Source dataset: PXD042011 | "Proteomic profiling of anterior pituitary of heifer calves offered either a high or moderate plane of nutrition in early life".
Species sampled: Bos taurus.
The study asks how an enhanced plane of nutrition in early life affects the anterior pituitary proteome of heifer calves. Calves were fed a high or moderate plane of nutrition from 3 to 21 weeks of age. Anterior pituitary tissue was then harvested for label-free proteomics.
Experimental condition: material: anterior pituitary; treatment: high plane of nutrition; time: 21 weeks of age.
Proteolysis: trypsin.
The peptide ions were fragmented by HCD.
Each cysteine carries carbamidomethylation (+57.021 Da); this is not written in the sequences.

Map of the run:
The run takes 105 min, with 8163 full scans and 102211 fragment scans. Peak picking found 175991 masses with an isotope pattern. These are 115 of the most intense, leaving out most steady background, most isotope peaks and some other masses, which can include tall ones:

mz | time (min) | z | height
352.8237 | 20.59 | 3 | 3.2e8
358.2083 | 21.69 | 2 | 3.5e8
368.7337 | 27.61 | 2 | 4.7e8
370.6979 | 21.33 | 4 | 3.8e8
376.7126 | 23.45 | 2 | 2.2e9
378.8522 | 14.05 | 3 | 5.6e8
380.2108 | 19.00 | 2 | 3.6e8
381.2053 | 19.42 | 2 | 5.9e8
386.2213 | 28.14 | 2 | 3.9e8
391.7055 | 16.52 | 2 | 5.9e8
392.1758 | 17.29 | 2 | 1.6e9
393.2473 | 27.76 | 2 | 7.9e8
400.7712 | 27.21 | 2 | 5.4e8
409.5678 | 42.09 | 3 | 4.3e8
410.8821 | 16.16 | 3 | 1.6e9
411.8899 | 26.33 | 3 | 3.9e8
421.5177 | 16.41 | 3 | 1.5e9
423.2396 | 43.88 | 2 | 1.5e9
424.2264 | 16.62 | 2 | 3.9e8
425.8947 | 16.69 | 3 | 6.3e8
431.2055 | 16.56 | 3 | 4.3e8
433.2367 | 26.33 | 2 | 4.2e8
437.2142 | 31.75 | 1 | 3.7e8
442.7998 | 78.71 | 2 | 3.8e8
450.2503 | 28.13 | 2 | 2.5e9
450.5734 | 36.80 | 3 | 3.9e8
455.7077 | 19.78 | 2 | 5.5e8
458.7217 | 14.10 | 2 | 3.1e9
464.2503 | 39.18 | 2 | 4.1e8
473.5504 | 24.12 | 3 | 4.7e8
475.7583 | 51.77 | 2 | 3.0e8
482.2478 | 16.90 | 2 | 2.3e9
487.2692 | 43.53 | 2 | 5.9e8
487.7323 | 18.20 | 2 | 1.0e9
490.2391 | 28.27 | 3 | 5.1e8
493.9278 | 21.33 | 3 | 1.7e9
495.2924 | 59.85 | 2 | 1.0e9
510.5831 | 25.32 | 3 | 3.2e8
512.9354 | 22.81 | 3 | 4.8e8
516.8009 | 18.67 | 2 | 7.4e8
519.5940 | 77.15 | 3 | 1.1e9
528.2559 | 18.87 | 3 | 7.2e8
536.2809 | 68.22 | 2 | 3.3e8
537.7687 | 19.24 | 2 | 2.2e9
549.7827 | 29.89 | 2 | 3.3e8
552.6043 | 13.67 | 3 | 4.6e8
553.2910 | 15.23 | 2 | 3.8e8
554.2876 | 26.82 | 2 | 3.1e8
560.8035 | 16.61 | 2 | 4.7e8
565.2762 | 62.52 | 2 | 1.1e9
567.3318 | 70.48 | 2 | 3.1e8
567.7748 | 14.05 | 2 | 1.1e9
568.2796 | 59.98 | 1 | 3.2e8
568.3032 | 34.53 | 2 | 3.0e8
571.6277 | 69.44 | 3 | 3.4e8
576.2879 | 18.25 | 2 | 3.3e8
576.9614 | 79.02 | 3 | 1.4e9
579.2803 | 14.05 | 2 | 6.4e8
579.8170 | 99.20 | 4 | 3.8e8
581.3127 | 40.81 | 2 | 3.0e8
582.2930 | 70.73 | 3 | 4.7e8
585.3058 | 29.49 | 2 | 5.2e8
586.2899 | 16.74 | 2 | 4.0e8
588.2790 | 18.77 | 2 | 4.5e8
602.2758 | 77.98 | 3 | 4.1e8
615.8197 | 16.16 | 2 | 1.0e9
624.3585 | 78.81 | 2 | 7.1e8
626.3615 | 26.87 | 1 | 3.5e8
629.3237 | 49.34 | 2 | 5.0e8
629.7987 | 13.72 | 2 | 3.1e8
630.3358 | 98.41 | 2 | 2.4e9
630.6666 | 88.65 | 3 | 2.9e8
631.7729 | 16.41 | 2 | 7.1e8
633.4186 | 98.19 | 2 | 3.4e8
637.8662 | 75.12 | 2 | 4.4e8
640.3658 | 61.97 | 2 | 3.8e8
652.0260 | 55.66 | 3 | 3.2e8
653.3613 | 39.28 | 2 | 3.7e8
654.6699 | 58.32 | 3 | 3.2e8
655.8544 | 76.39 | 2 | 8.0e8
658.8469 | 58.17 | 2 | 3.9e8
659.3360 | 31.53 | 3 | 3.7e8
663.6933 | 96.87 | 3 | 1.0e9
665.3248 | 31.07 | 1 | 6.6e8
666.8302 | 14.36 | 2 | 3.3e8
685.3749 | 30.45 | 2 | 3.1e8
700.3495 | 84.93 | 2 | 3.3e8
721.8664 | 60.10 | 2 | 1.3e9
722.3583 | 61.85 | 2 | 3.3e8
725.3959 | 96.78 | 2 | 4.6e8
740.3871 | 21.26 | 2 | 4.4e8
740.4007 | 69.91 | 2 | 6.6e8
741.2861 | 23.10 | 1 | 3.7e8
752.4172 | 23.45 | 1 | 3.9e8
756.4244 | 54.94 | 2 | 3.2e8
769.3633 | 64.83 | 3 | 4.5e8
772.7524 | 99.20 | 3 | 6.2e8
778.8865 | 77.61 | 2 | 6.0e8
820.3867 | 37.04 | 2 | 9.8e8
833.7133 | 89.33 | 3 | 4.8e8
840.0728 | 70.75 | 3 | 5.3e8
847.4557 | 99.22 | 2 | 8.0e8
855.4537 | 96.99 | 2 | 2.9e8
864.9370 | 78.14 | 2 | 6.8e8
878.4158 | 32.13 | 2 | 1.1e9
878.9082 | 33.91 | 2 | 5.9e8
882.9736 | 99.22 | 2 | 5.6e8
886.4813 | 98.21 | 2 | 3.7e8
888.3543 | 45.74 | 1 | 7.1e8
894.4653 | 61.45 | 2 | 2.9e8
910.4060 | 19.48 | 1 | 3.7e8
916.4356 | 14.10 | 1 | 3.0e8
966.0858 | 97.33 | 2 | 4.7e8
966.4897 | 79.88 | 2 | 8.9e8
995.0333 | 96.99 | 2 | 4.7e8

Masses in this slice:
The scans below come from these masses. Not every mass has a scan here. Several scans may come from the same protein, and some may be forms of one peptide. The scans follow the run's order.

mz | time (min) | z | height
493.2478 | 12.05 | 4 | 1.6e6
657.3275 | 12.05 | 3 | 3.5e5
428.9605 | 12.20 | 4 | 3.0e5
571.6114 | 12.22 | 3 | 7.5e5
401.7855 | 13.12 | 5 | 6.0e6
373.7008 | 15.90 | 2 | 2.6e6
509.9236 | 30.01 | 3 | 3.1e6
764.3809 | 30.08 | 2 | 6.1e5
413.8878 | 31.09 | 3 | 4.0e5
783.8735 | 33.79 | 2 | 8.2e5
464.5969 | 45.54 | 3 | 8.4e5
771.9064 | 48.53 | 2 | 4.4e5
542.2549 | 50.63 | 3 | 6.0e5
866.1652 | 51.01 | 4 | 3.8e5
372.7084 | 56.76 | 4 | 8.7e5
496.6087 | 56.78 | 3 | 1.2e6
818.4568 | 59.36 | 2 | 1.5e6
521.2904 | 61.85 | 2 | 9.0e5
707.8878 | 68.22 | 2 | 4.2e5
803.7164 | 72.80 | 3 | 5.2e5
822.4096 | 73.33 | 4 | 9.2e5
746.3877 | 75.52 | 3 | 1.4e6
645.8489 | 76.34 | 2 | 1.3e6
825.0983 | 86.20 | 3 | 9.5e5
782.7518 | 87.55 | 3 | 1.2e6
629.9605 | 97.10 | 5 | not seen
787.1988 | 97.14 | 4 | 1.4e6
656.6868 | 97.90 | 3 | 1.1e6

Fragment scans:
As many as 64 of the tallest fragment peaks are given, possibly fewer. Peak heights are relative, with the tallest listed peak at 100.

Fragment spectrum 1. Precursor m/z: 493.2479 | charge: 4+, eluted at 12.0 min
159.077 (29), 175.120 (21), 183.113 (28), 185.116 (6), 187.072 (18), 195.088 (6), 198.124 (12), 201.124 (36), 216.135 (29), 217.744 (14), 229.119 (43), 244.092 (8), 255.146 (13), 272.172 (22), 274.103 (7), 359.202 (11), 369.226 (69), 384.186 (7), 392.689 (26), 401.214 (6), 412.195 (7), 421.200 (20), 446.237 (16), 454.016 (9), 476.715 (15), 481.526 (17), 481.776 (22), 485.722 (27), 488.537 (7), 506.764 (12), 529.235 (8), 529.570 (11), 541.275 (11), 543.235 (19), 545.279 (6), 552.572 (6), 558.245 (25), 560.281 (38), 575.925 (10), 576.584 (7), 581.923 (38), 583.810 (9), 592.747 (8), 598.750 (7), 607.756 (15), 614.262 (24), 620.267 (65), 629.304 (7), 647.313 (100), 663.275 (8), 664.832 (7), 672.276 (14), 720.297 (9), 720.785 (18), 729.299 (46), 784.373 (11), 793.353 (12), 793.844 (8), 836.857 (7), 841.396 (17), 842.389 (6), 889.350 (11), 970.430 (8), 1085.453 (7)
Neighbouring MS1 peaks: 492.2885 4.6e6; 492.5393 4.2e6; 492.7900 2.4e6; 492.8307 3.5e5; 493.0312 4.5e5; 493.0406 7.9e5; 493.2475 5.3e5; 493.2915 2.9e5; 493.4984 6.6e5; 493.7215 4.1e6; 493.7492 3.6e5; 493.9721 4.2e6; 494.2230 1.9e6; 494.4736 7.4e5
Marked peaks:
175.120,y1
185.116,y3^2+
255.146,y2-NH3
272.172,y2
369.226,y3
506.764,b8^2+
541.275,y5
664.832,b12^2+
841.396,b16-NH3^2+
Ranking:
* TRRPKEEDATSGTGDPPR [probable, 90%]
Source protein: Ubiquitin carboxyl-terminal hydrolase (USP5, F1N3P2)
Apparently also in the isolation window: IDASKNEEDEGHSNSSPR (4+), giving b2 229.119, y3 359.202, y4 446.237, y5 560.281, y6 647.313, y7 784.373

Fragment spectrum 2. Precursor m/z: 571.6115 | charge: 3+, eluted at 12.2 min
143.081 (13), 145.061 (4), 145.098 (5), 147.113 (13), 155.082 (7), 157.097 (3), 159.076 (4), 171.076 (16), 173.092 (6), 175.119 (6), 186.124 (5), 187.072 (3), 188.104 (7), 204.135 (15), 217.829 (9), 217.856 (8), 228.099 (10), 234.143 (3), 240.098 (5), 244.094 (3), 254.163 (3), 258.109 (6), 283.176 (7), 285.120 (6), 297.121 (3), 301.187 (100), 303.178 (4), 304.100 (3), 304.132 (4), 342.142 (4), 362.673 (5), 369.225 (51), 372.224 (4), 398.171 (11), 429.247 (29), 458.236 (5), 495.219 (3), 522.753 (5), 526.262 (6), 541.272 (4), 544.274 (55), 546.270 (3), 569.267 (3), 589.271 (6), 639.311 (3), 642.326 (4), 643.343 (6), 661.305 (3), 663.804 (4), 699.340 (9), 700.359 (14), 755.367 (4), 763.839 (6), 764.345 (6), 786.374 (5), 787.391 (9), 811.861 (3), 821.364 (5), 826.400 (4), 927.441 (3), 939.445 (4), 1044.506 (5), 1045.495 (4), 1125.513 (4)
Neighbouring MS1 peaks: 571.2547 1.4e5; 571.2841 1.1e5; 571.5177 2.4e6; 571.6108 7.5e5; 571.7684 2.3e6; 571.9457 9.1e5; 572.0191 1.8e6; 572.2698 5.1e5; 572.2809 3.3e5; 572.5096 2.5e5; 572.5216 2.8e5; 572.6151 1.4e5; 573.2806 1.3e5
Against scan 1, this peptide measures about 257.15 Da lighter. Shared peaks include scan 1's y1, y3 and y5.
Marked peaks:
175.119,y1
254.163,b2
369.225,y3
541.272,y5
642.326,y6
663.804,b13-H2O^2+
699.340,y7
755.367,b6
786.374,y8
826.400,b7
927.441,b8
Ranking:
* RPKEEDATSGTGDPPR [secure, 99%]
Source protein: Ubiquitin carboxyl-terminal hydrolase (USP5, F1N3P2)

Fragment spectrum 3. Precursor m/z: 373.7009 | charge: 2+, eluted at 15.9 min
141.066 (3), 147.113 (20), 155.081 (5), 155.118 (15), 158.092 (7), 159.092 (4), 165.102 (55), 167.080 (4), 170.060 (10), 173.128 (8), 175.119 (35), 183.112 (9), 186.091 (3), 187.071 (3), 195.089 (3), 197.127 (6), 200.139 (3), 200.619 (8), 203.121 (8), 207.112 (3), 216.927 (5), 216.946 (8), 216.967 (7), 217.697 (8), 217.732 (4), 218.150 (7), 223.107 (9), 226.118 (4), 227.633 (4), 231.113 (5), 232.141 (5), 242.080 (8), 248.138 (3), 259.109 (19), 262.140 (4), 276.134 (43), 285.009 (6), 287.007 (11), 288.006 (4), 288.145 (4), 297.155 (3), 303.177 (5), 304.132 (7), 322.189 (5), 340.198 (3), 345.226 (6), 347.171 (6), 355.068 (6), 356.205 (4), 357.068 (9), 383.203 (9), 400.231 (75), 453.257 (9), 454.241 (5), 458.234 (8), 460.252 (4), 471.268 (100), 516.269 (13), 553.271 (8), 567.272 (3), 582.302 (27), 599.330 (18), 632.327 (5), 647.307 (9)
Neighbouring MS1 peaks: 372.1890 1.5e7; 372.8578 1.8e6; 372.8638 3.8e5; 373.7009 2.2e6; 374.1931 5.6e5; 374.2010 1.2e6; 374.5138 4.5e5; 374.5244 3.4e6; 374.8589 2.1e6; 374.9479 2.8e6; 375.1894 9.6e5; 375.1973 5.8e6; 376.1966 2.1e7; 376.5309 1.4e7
Marked peaks:
155.081,internal PG
158.092,y1-NH3
175.119,y1
200.619,y4^2+
226.118,internal APG
248.138,a2
259.109,b2-NH3
276.134,b2
297.155,internal QAP
303.177,y3
347.171,b3
383.203,y4-NH3
400.231,y4
454.241,y5-NH3
471.268,y5
582.302,y6-NH3
599.330,y6
Ranking:
* FQAPGAR [secure, 99%]
Source protein: Aldehyde dehydrogenase family 16 member A1 (ALDH16A1, A6QR56)

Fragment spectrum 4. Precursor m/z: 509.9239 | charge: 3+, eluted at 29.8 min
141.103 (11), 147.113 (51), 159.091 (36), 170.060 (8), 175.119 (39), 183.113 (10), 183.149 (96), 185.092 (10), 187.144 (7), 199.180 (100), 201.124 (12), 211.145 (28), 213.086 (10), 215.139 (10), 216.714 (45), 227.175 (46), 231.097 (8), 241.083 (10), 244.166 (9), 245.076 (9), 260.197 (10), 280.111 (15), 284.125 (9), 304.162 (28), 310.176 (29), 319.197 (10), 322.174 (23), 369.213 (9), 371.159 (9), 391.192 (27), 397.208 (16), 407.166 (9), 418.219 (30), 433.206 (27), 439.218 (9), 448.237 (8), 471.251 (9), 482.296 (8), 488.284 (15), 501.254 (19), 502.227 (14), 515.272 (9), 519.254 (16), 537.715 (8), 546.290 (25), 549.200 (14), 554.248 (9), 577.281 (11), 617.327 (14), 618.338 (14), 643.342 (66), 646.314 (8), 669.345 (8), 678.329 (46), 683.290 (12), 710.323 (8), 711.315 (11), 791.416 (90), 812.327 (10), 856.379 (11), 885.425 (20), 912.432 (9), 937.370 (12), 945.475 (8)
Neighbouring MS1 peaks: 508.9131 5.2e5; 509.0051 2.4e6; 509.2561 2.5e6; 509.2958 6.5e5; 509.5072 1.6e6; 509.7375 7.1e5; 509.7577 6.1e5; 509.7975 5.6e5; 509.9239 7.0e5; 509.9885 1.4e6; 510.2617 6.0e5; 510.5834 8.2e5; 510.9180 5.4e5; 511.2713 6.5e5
Marked peaks:
175.119,y1
304.162,y2
322.174,y5^2+
371.159,internal PGTD
418.219,b3
433.206,y3
515.272,b4
546.290,y4
643.342,y5
669.345,b6
885.425,b8
Ranking:
* FRNPPGTDPLEER [secure, 99%]
Source protein: Cell cycle control protein 50A (TMEM30A, Q17QL5)
Apparently also in the isolation window: LIITEETAK (2+), giving y1 147.113, b2 227.175, y3 319.197, y5 577.281, y6 678.329, y7 791.416

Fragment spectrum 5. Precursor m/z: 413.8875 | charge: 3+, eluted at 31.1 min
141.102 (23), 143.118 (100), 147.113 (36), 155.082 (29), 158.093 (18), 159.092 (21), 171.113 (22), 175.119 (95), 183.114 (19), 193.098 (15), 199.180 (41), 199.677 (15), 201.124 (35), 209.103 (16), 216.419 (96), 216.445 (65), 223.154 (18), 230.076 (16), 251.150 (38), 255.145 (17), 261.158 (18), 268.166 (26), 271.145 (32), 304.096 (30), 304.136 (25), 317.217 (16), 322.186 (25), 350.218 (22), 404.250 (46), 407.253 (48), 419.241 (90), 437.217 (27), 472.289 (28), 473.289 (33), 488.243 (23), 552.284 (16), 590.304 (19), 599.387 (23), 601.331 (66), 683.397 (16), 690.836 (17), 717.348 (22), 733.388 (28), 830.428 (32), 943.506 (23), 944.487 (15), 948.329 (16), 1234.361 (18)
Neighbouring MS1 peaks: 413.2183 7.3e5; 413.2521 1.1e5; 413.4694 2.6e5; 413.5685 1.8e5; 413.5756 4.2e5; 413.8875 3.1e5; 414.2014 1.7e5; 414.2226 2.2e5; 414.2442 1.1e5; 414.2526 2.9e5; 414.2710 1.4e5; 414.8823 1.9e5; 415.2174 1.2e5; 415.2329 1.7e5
Marked peaks:
147.113,y1
159.092,immonium W
223.154,a2
251.150,b2
317.217,y3
350.218,b3
404.250,y4
Ranking:
* IHVWNGESGIK [probable, 90%]
Source protein: WD repeat-containing protein 82 (WDR82, A7Z085)

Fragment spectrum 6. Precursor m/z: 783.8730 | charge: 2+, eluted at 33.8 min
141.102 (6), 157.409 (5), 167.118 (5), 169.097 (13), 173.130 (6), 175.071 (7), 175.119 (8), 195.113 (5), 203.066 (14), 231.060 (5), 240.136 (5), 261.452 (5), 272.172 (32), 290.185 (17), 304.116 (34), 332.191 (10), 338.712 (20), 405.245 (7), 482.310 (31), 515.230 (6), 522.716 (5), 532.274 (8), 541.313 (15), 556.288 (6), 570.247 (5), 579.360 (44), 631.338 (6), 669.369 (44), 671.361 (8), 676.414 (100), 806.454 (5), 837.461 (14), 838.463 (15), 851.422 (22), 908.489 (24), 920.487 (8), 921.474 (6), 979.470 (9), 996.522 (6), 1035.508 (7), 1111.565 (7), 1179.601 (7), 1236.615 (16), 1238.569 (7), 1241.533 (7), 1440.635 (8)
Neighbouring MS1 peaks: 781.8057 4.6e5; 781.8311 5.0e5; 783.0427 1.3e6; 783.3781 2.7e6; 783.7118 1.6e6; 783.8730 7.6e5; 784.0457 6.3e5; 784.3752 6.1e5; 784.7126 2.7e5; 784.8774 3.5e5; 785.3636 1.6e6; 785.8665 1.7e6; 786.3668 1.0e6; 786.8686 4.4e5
Marked peaks:
175.071,a2
203.066,b2
332.191,y4
532.274,y6
570.247,b6-H2O
631.338,y7
851.422,y9
979.470,y10
1179.601,y12
1236.615,y13
Ranking:
* DSQGSLQGYVAEGGAK [secure, 99%]
Source protein: Aldehyde dehydrogenase family 16 member A1 (ALDH16A1, A6QR56)
Apparently also in the isolation window: IVRGDQPAASDSDDDEPPPLPR (3+), giving y1 175.119, y2 272.172, y4 482.310, y5 579.360, b6 669.369, y6 676.414, b9 908.489, y9 1035.508

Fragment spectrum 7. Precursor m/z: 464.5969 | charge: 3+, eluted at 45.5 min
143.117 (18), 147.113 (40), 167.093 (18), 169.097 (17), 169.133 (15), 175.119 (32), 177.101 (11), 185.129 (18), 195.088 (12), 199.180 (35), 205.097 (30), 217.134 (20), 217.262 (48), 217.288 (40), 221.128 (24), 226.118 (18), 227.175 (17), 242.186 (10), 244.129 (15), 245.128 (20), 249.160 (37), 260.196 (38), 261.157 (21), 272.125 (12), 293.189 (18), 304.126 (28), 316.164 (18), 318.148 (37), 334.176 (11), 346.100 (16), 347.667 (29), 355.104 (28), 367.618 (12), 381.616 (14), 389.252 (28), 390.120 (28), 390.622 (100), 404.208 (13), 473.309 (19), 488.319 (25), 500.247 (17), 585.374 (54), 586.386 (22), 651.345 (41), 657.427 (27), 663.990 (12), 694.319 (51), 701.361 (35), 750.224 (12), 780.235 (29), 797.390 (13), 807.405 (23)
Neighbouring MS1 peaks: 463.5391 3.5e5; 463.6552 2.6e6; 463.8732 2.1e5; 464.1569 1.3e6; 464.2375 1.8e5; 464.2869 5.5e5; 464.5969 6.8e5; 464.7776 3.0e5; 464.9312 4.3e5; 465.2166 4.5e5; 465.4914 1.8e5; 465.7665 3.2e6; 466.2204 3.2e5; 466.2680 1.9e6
Marked peaks:
167.093,a2
175.119,y1
195.088,b2
293.189,y5^2+
347.667,b6^2+
389.252,y3
404.208,b7^2+
488.319,y4
500.247,internal DRLD
585.374,y5
694.319,b6
807.405,b7
Ranking:
* GHDRLDLPVTIR [secure, 99%]
Source protein: Rho guanine nucleotide exchange factor 2 (ARHGEF2, A0AAA9SQC6)

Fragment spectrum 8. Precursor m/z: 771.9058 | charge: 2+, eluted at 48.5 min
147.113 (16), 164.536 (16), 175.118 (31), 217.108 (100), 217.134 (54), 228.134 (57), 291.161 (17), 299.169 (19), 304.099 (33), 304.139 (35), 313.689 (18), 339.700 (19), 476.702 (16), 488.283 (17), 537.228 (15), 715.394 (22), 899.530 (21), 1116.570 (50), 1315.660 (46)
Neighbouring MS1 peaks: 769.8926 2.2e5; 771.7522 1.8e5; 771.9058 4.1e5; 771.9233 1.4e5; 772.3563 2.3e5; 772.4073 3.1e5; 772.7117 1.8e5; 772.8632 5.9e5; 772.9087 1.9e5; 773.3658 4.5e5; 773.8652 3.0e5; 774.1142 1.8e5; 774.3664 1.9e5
Marked peaks:
175.118,y1
228.134,b2
299.169,b3
488.283,y4
715.394,y6
899.530,y8
1116.570,y10
1315.660,y12
Ranking:
* VQAQGCALQVAELR [probable, 90%]
Source protein: Aldehyde dehydrogenase family 16 member A1 (ALDH16A1, A6QR56)

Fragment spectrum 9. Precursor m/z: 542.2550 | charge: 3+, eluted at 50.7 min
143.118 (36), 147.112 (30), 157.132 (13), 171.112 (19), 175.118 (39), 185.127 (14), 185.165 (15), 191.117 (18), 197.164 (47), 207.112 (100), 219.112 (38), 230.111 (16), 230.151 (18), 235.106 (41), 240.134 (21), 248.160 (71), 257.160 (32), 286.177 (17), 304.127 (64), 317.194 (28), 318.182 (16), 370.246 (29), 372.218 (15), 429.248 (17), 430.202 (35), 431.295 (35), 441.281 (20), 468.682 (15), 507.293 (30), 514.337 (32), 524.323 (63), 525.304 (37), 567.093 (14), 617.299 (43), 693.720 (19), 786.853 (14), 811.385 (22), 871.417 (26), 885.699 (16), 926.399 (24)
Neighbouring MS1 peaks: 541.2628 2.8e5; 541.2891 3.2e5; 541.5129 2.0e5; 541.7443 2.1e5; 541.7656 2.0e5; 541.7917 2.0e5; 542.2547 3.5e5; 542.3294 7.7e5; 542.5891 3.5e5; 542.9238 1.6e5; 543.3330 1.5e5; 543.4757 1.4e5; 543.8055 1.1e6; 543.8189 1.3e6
Marked peaks:
175.118,y1
207.112,a2
235.106,b2
317.194,y3
318.182,internal FAV
617.299,y7
811.385,y9
926.399,y10
Ranking:
* AYFAVFDGHGGADAAR [probable, 90%]
Source protein: Protein phosphatase 1F (PPM1F, E1BF95)

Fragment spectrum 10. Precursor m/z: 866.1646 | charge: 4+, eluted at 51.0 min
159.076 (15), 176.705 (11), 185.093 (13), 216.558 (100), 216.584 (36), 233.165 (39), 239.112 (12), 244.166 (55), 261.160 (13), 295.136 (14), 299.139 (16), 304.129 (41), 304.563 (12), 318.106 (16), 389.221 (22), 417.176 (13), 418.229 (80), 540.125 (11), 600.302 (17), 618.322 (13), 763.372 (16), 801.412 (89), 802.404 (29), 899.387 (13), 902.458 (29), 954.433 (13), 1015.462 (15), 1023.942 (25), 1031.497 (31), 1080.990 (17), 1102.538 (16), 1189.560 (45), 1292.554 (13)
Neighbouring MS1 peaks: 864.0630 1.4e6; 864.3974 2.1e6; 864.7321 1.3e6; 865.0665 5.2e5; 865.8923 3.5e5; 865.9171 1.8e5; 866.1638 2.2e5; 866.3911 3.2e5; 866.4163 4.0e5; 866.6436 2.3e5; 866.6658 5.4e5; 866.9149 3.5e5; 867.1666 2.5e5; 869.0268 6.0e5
Marked peaks:
418.229,y4
801.412,y8
902.458,y9
1015.462,b28^3+
1023.942,b18^2+
1031.497,y10
1102.538,y11
1189.560,y12
Ranking:
* EQFMENHHPVHSATSISNIISAETPNTAPSSK [uncertain, 60%]
Source protein: RWD domain containing 4 (RWDD4, Q08DZ6), if the peptide is right

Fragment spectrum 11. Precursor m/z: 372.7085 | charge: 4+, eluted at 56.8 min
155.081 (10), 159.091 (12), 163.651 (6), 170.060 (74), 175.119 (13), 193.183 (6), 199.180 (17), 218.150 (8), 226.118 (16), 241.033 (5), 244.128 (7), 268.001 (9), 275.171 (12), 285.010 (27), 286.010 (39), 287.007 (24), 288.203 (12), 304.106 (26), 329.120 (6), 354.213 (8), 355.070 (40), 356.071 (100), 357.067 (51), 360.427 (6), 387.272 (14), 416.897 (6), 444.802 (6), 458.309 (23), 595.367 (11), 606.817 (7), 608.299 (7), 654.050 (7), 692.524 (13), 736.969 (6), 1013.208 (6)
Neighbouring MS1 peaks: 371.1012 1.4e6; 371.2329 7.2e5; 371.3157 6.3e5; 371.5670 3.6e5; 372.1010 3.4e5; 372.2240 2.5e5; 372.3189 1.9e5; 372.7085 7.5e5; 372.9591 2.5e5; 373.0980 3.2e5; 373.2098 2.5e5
Marked peaks:
159.091,immonium W
175.119,y1
288.203,y2
387.272,y3
458.309,y4
595.367,y5
Ranking:
* WLLHDEVHAVLR [probable, 90%]
Source protein: Protein rogdi homolog (ROGDI, Q148F6)

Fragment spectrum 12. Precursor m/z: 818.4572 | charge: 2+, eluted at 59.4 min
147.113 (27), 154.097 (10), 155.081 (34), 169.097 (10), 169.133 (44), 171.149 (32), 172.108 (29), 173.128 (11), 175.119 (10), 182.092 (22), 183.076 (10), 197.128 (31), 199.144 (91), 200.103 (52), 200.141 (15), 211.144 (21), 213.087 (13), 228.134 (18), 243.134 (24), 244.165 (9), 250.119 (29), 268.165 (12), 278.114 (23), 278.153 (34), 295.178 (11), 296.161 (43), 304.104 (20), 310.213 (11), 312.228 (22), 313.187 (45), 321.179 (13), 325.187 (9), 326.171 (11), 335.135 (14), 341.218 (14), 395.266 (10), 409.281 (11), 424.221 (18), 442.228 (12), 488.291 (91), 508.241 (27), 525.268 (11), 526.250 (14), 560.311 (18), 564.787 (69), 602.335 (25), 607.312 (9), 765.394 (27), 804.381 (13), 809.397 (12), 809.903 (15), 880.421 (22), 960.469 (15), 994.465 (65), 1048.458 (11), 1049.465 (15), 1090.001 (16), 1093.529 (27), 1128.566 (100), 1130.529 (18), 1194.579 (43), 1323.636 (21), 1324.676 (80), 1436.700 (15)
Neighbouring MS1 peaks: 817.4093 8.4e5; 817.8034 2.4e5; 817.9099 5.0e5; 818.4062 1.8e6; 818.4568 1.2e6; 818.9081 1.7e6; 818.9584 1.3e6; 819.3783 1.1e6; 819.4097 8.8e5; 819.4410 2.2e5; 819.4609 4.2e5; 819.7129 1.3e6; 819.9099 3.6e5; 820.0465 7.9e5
Marked peaks:
171.149,a2
175.119,y1
199.144,b2
228.134,internal AGV
268.165,internal VPA
310.213,internal VIP
312.228,b3
325.187,internal VPAG
409.281,b4
560.311,y5
564.787,y11^2+
804.381,y7
960.469,y9
1128.566,y11
1324.676,y13
Ranking:
* VVIPVPAGVEDGQTVR [secure, 99%]
Source protein: DnaJ homolog subfamily A member 3, mitochondrial (DNAJA3, A0AAA9U0R9)

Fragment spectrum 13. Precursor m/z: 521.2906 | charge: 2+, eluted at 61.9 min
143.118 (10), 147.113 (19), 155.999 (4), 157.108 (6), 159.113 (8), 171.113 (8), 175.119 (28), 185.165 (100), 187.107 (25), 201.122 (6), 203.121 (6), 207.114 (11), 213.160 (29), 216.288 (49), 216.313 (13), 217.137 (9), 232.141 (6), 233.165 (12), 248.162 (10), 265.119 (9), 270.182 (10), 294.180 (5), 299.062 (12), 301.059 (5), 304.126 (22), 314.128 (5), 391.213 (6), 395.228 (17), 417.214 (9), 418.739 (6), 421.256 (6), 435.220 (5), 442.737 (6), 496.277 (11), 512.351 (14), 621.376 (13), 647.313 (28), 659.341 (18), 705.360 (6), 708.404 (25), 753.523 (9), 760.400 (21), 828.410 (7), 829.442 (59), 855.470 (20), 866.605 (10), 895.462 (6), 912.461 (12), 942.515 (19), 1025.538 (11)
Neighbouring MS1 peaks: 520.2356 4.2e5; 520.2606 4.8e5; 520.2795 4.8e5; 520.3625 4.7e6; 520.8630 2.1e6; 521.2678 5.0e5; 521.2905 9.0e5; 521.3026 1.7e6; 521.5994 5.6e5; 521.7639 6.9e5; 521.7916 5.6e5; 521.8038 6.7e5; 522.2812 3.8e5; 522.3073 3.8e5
Marked peaks:
157.108,y1-H2O
159.113,a2
175.119,y1
187.107,b2
421.256,y3
621.376,y5
708.404,y6
855.470,y7
942.515,y8
Ranking:
* VSFSTVVFR [secure, 99%]
Source protein: FERM domain containing kindlin 1 (FERMT1, A0A3Q1MW48)
Apparently also in the isolation window: VLGIYTFTK (2+), giving y1 147.113, b2 213.160, y2 248.162, b3 270.182, y3 395.228, y4 496.277, y5 659.341, y7 829.442

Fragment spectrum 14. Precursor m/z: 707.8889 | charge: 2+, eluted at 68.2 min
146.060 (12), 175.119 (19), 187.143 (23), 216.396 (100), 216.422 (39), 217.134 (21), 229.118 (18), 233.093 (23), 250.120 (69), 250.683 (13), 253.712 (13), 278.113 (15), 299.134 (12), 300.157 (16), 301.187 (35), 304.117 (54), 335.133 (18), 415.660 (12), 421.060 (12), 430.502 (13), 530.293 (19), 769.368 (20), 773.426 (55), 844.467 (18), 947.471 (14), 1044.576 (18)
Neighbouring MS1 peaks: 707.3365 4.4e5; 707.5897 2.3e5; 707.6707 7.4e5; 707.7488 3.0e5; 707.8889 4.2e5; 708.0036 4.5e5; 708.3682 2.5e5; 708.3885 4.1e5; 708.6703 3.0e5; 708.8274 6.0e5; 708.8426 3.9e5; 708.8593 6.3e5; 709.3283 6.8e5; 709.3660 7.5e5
Marked peaks:
175.119,y1
229.118,b2
300.157,b3
773.426,y6
1044.576,y9
Ranking:
* IDAATGIPITTWR [probable, 85%]
Source protein: FERM domain containing kindlin 1 (FERMT1, A0A3Q1MW48)

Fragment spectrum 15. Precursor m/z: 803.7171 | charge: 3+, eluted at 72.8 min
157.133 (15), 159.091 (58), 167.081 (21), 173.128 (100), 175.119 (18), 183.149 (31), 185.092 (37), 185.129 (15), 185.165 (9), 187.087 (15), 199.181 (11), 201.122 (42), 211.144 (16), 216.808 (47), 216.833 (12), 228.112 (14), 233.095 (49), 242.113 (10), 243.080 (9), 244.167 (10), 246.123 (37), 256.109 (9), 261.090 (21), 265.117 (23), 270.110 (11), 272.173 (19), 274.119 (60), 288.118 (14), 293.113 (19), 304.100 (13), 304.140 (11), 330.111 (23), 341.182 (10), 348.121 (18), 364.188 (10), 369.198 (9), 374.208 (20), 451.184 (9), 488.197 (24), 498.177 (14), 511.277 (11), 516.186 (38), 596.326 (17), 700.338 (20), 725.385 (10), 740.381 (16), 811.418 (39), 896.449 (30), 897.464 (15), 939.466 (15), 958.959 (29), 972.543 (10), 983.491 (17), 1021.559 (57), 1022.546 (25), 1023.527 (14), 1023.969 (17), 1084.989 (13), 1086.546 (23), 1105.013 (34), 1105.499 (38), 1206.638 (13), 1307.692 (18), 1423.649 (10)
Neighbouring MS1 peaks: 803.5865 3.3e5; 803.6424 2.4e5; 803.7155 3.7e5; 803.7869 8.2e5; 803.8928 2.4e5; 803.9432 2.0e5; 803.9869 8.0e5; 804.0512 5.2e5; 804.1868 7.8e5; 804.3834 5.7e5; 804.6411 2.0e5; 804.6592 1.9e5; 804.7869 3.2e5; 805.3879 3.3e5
Marked peaks:
173.128,a2
175.119,y1
201.122,b2
364.188,b3
700.338,y5
896.449,y7
958.959,y16^2+
983.491,y8
1105.013,y18^2+
Ranking:
* SIYEGDESFRELSPVSFQYR [probable, 90%]
Source protein: RWD domain containing 4 (RWDD4, Q08DZ6)

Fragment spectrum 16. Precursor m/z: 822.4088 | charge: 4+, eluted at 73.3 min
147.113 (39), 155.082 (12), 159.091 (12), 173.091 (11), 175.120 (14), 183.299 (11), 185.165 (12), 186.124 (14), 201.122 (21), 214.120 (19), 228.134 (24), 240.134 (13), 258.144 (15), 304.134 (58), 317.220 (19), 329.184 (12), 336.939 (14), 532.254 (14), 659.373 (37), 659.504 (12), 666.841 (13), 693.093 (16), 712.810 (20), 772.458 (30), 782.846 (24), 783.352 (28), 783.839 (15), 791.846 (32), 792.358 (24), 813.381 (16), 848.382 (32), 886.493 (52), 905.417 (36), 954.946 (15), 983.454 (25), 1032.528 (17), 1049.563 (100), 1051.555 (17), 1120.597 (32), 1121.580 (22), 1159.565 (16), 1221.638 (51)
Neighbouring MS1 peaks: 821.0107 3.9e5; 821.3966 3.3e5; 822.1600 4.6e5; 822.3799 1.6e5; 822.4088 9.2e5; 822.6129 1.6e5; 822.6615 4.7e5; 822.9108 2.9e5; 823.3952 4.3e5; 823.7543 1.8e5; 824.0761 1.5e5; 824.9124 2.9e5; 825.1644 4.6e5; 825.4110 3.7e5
Marked peaks:
147.113,y1
155.082,internal TA-H2O
173.091,internal TA
186.124,internal NV-CO
201.122,internal VT
214.120,internal NV
228.134,internal IN
240.134,internal GVT-H2O
258.144,internal GVT
317.220,y3
329.184,internal GVTA
659.373,y6
712.810,b14^2+
772.458,y7
782.846,b16-H2O^2+
783.352,b16-H2O^2+ M+1
791.846,b16^2+
848.382,b17^2+
886.493,y8
905.417,b18^2+
954.946,b19^2+
983.454,b20^2+
1032.528,y9-NH3
1049.563,y9
1120.597,y10
1221.638,y11
Ranking:
* YGHTAGEATHNAVDSAINVGVTAYNIDNIGIK selected as M+1 [probable, 90%]
Source protein: Spartin (SPART, A0JNJ3)

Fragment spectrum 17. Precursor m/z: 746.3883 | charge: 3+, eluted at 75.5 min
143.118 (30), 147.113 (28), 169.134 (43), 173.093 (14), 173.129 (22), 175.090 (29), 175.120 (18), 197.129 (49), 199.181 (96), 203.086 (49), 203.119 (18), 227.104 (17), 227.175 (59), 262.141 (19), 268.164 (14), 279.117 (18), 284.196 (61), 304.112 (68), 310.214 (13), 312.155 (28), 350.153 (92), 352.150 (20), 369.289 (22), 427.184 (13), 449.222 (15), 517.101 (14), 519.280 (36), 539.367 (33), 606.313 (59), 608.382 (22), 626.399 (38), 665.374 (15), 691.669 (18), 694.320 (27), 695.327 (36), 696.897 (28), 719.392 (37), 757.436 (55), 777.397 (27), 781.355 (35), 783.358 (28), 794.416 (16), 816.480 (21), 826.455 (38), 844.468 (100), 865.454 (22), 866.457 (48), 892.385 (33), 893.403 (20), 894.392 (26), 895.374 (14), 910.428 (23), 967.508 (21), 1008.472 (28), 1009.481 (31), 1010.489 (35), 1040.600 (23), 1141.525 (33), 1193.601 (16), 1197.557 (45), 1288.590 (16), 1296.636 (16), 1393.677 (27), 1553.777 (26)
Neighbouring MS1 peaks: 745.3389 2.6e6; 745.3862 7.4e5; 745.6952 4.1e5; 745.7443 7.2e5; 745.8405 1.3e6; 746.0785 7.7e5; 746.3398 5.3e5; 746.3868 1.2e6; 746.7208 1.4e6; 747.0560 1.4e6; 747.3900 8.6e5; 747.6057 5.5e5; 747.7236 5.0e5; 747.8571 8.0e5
Marked peaks:
147.113,y1
262.141,y2
284.196,internal VAL
312.155,internal PVD
427.184,internal PVDD
519.280,y5
539.367,b5
606.313,y6
608.382,b6-H2O
626.399,b6
719.392,y7
757.436,b7
816.480,a8
826.455,b8-H2O
844.468,b8
866.457,y8
967.508,y9
1040.600,b10
1197.557,y11
1296.636,y12
1393.677,y13
Ranking:
* RVVALSMSPVDDTFISGSLDK [secure, 99%]
Source protein: WD repeat-containing protein 82 (WDR82, A7Z085)

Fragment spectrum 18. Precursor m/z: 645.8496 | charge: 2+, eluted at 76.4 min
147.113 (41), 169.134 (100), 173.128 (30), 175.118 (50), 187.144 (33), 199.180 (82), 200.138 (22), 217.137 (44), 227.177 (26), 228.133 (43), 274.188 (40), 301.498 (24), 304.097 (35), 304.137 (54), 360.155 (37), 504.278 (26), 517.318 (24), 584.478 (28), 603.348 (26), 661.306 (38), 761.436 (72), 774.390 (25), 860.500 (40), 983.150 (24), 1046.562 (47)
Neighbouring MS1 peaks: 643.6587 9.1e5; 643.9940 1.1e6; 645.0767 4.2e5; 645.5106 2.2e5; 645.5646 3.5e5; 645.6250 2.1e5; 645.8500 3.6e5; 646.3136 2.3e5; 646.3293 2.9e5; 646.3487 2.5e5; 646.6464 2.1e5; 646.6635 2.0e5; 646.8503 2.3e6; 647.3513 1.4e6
Marked peaks:
175.118,y1
217.137,a2
360.155,b3
517.318,y4
661.306,b6
761.436,y6
774.390,b7
860.500,y7
1046.562,y9
Ranking:
* LMDAVMLQLTR [secure, 99%]
Source protein: Protein rogdi homolog (ROGDI, Q148F6)

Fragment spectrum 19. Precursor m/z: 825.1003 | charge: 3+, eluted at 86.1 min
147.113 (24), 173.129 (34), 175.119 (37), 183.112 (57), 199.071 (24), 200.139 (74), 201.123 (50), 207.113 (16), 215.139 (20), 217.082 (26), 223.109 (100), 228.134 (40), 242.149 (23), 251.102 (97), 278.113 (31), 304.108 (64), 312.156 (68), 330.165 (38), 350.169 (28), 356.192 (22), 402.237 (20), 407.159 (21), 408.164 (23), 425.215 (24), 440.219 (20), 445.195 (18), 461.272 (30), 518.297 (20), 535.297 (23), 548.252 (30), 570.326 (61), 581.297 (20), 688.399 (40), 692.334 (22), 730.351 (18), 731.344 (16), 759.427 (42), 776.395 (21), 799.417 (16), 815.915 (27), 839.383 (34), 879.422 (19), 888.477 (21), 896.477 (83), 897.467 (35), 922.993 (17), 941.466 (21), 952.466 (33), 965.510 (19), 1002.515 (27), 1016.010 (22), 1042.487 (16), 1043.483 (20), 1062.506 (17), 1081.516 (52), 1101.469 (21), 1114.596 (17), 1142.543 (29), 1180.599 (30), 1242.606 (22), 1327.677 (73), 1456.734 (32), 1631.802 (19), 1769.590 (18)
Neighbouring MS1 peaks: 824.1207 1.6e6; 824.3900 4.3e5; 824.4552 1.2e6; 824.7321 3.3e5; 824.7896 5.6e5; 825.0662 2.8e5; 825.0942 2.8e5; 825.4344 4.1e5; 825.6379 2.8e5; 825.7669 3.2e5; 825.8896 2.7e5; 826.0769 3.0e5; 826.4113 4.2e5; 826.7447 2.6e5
Marked peaks:
147.113,y1
173.129,a2
183.112,b2-H2O
201.123,b2
312.156,b3-H2O
330.165,b3
445.195,internal SELD
461.272,y4
518.297,internal FLKE
688.399,y6
759.427,y7
776.395,b7
888.477,y8
922.993,y16^2+
941.466,b17-H2O^2+
1002.515,y9
1016.010,y18^2+
1180.599,y21^2+
1327.677,y12
1456.734,y13
Ranking:
* ISELDAFLKEPDLNEANLSNLK [secure, 99%]
Source protein: Proteasome activator complex subunit 1 (PSME1, Q4U5R3)

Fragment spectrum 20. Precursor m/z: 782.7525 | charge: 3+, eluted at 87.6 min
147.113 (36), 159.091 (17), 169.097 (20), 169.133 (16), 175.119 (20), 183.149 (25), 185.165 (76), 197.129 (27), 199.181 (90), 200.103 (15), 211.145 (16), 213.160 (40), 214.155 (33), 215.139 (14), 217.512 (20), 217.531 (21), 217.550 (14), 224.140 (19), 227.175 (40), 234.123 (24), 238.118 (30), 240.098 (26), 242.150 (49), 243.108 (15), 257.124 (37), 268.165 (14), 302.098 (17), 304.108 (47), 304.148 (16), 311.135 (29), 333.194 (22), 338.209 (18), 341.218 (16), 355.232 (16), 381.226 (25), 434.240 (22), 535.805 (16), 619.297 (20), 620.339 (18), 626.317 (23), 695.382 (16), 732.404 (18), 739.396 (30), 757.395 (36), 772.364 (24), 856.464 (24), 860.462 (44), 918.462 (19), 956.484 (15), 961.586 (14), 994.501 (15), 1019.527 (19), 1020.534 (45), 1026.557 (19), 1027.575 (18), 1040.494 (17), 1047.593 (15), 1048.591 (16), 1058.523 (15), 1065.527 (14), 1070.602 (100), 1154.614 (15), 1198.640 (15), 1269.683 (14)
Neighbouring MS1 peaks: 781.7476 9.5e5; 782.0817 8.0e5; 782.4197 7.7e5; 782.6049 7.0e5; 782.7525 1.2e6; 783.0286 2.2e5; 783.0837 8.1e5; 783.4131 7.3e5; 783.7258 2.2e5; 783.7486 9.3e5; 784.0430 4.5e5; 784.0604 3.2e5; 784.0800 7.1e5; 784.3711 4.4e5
Marked peaks:
147.113,y1
159.091,immonium W
185.165,a2
213.160,b2
333.194,y2
341.218,b3
434.240,y3
620.339,y5
739.396,y6-H2O
757.395,y6
856.464,y7
994.501,y17-NH3^2+
1058.523,y18-NH3^2+
1154.614,y10
Ranking:
* VLQQAFNYLNQGIVHSVTWK selected as M+1 [secure, 99%]
Source protein: Importin 8 (IPO8, E1B8Q9)

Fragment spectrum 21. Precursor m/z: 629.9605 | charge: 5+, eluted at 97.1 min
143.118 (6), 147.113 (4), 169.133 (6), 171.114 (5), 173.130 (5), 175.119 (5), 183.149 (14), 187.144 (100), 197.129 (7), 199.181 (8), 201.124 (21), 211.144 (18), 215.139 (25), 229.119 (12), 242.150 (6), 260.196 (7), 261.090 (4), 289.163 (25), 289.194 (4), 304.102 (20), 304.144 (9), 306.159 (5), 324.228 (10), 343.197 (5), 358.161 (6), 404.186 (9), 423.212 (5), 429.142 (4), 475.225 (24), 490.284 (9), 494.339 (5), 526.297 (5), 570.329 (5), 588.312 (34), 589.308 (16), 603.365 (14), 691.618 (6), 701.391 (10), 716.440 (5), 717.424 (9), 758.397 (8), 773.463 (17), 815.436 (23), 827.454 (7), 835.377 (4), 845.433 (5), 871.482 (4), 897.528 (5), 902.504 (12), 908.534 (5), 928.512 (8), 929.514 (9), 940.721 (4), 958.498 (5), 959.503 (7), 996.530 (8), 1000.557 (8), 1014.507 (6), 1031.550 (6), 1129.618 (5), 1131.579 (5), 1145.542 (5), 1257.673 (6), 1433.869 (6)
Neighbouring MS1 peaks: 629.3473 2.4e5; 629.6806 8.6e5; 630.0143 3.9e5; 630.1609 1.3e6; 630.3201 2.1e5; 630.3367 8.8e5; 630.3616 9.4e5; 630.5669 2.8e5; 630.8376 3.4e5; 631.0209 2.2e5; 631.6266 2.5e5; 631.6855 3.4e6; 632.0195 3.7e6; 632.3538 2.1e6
Marked peaks:
147.113,y1
187.144,a2
197.129,b2-H2O
215.139,b2
242.150,internal LAG
260.196,y2
324.228,internal LPL
343.197,b4
358.161,internal DEL
526.297,y4
717.424,y12^2+
827.454,y21^3+
996.530,y8
1000.557,b27^3+
Ranking:
* TLAGLPLLVAYKEDEVPVLKDELIHELK [probable, 90%]
Source protein: Eukaryotic translation initiation factor 5B (EIF5B, F1N6Y7)

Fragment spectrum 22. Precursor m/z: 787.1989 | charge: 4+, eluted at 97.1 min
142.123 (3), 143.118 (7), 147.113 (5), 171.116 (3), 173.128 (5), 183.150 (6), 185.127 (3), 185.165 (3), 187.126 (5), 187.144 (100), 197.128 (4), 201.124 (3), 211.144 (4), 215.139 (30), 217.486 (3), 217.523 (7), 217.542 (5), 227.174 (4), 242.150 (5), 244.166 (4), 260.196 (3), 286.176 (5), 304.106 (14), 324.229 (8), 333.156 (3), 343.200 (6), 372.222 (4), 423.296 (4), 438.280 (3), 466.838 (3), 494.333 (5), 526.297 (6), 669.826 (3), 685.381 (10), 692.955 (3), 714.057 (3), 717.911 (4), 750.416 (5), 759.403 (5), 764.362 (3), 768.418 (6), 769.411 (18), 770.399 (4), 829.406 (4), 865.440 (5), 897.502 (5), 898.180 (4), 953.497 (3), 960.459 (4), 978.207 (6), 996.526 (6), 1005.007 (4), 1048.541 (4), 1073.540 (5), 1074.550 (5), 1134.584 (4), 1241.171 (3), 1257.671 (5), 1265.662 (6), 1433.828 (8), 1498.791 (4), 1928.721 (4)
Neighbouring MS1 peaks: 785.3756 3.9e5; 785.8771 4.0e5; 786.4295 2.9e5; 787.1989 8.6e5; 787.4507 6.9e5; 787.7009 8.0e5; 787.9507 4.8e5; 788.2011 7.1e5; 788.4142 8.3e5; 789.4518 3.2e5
Same neutral mass as scan 21, at another charge and at about the same time. Shared peaks include that scan's b2, b4, y1, y2, y4 and y8.
Marked peaks:
147.113,y1
183.150,internal LP-CO
185.127,internal LA
187.144,a2
197.128,b2-H2O
211.144,internal LP
215.139,b2
227.174,internal LL
242.150,internal LAG
260.196,y2
286.176,b3
324.229,internal LPL
343.200,b4
423.296,internal PLLV
494.333,internal PLLVA
526.297,y4
897.502,y23^3+
953.497,y16^2+
996.526,y8
1433.828,y12
Ranking:
* TLAGLPLLVAYKEDEVPVLKDELIHELK [probable, 90%]
Source protein: Eukaryotic translation initiation factor 5B (EIF5B, F1N6Y7)

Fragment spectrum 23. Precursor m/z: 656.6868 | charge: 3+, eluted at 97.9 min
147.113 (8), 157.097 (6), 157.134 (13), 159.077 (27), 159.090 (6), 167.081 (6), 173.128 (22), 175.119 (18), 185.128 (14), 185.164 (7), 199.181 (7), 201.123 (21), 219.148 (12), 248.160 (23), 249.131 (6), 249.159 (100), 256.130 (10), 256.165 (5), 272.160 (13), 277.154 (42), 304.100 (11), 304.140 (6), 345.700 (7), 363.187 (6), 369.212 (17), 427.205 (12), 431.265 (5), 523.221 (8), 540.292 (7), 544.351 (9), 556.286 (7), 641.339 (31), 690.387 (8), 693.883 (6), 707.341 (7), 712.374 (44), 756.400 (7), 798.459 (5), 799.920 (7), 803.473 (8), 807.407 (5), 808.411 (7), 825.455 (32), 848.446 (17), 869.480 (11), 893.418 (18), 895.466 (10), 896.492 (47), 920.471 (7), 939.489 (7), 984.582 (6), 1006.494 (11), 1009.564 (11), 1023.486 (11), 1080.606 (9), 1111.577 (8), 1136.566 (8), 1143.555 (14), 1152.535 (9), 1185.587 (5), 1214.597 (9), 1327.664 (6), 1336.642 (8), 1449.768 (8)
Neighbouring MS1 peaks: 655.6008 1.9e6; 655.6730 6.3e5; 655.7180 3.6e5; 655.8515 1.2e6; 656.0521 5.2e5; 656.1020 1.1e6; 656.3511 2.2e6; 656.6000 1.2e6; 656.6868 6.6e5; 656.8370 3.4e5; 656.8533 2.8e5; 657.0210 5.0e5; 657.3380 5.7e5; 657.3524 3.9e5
Marked peaks:
147.113,y1
159.077,b2
159.090,immonium W
248.160,y2
256.130,internal PSA
272.160,b3
363.187,y3
369.212,b4
523.221,y4
707.341,y6
712.374,y12-NH3^2+
756.400,y13^2+
799.920,y14^2+
848.446,y15^2+
893.418,y7
1006.494,y8
1143.555,y9
1214.597,y10
Ranking:
* TGLPSALLAHIWALCDTK selected as M+1 [secure, 99%]
Source protein: Epidermal growth factor receptor substrate 15 (EPS15, A0AAA9T353)

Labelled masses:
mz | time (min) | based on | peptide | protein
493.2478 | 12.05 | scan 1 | TRRPKEEDATSGTGDPPR | USP5
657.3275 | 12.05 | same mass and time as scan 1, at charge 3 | TRRPKEEDATSGTGDPPR | USP5
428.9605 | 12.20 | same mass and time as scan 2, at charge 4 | RPKEEDATSGTGDPPR | USP5
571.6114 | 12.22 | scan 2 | RPKEEDATSGTGDPPR | USP5
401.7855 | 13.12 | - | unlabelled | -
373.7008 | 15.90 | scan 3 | FQAPGAR | ALDH16A1
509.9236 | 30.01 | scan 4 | FRNPPGTDPLEER | TMEM30A
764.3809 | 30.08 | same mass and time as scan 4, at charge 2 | FRNPPGTDPLEER | TMEM30A
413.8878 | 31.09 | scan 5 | IHVWNGESGIK | WDR82
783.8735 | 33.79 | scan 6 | DSQGSLQGYVAEGGAK | ALDH16A1
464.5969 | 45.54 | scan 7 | GHDRLDLPVTIR | ARHGEF2
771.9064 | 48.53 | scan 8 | VQAQGCALQVAELR | ALDH16A1
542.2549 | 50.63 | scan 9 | AYFAVFDGHGGADAAR | PPM1F
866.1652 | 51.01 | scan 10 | EQFMENHHPVHSATSISNIISAETPNTAPSSK (uncertain) | RWDD4, if the peptide is right
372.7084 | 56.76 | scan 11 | WLLHDEVHAVLR | ROGDI
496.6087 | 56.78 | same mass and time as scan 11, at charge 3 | WLLHDEVHAVLR | ROGDI
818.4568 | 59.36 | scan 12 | VVIPVPAGVEDGQTVR | DNAJA3
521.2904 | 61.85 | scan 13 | VSFSTVVFR | FERMT1
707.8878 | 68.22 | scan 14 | IDAATGIPITTWR | FERMT1
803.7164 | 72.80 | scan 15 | SIYEGDESFRELSPVSFQYR | RWDD4
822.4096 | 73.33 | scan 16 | YGHTAGEATHNAVDSAINVGVTAYNIDNIGIK selected as M+1 | SPART
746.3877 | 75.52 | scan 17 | RVVALSMSPVDDTFISGSLDK | WDR82
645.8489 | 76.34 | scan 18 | LMDAVMLQLTR | ROGDI
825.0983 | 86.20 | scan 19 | ISELDAFLKEPDLNEANLSNLK | PSME1
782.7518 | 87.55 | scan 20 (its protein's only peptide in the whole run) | VLQQAFNYLNQGIVHSVTWK selected as M+1 | IPO8 (rests on one peptide)
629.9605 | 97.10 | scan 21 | TLAGLPLLVAYKEDEVPVLKDELIHELK | EIF5B
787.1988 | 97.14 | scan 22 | TLAGLPLLVAYKEDEVPVLKDELIHELK | EIF5B
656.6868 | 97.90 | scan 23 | TGLPSALLAHIWALCDTK selected as M+1 | EPS15

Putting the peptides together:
- Scans 1 and 2: 2 peptides of Ubiquitin carboxyl-terminal hydrolase (USP5, F1N3P2). These scans cover residues 76-93 of its 858 residues.
- Scans 3, 6 and 8: 3 peptides of Aldehyde dehydrogenase family 16 member A1 (ALDH16A1, A6QR56). These scans cover residues 534-540, 547-562 and 636-649 of its 800 residues.
- Scans 5 and 17: 2 peptides of WD repeat-containing protein 82 (WDR82, A7Z085). These scans cover residues 109-129 and 263-273 of its 313 residues.
- Scans 11 and 18: 2 peptides of Protein rogdi homolog (ROGDI, Q148F6). These scans cover residues 21-32 and 145-155 of its 287 residues.
- Scans 13 and 14: 2 peptides of FERM domain containing kindlin 1 (FERMT1, A0A3Q1MW48). These scans cover residues 147-155 and 629-641 of its 713 residues.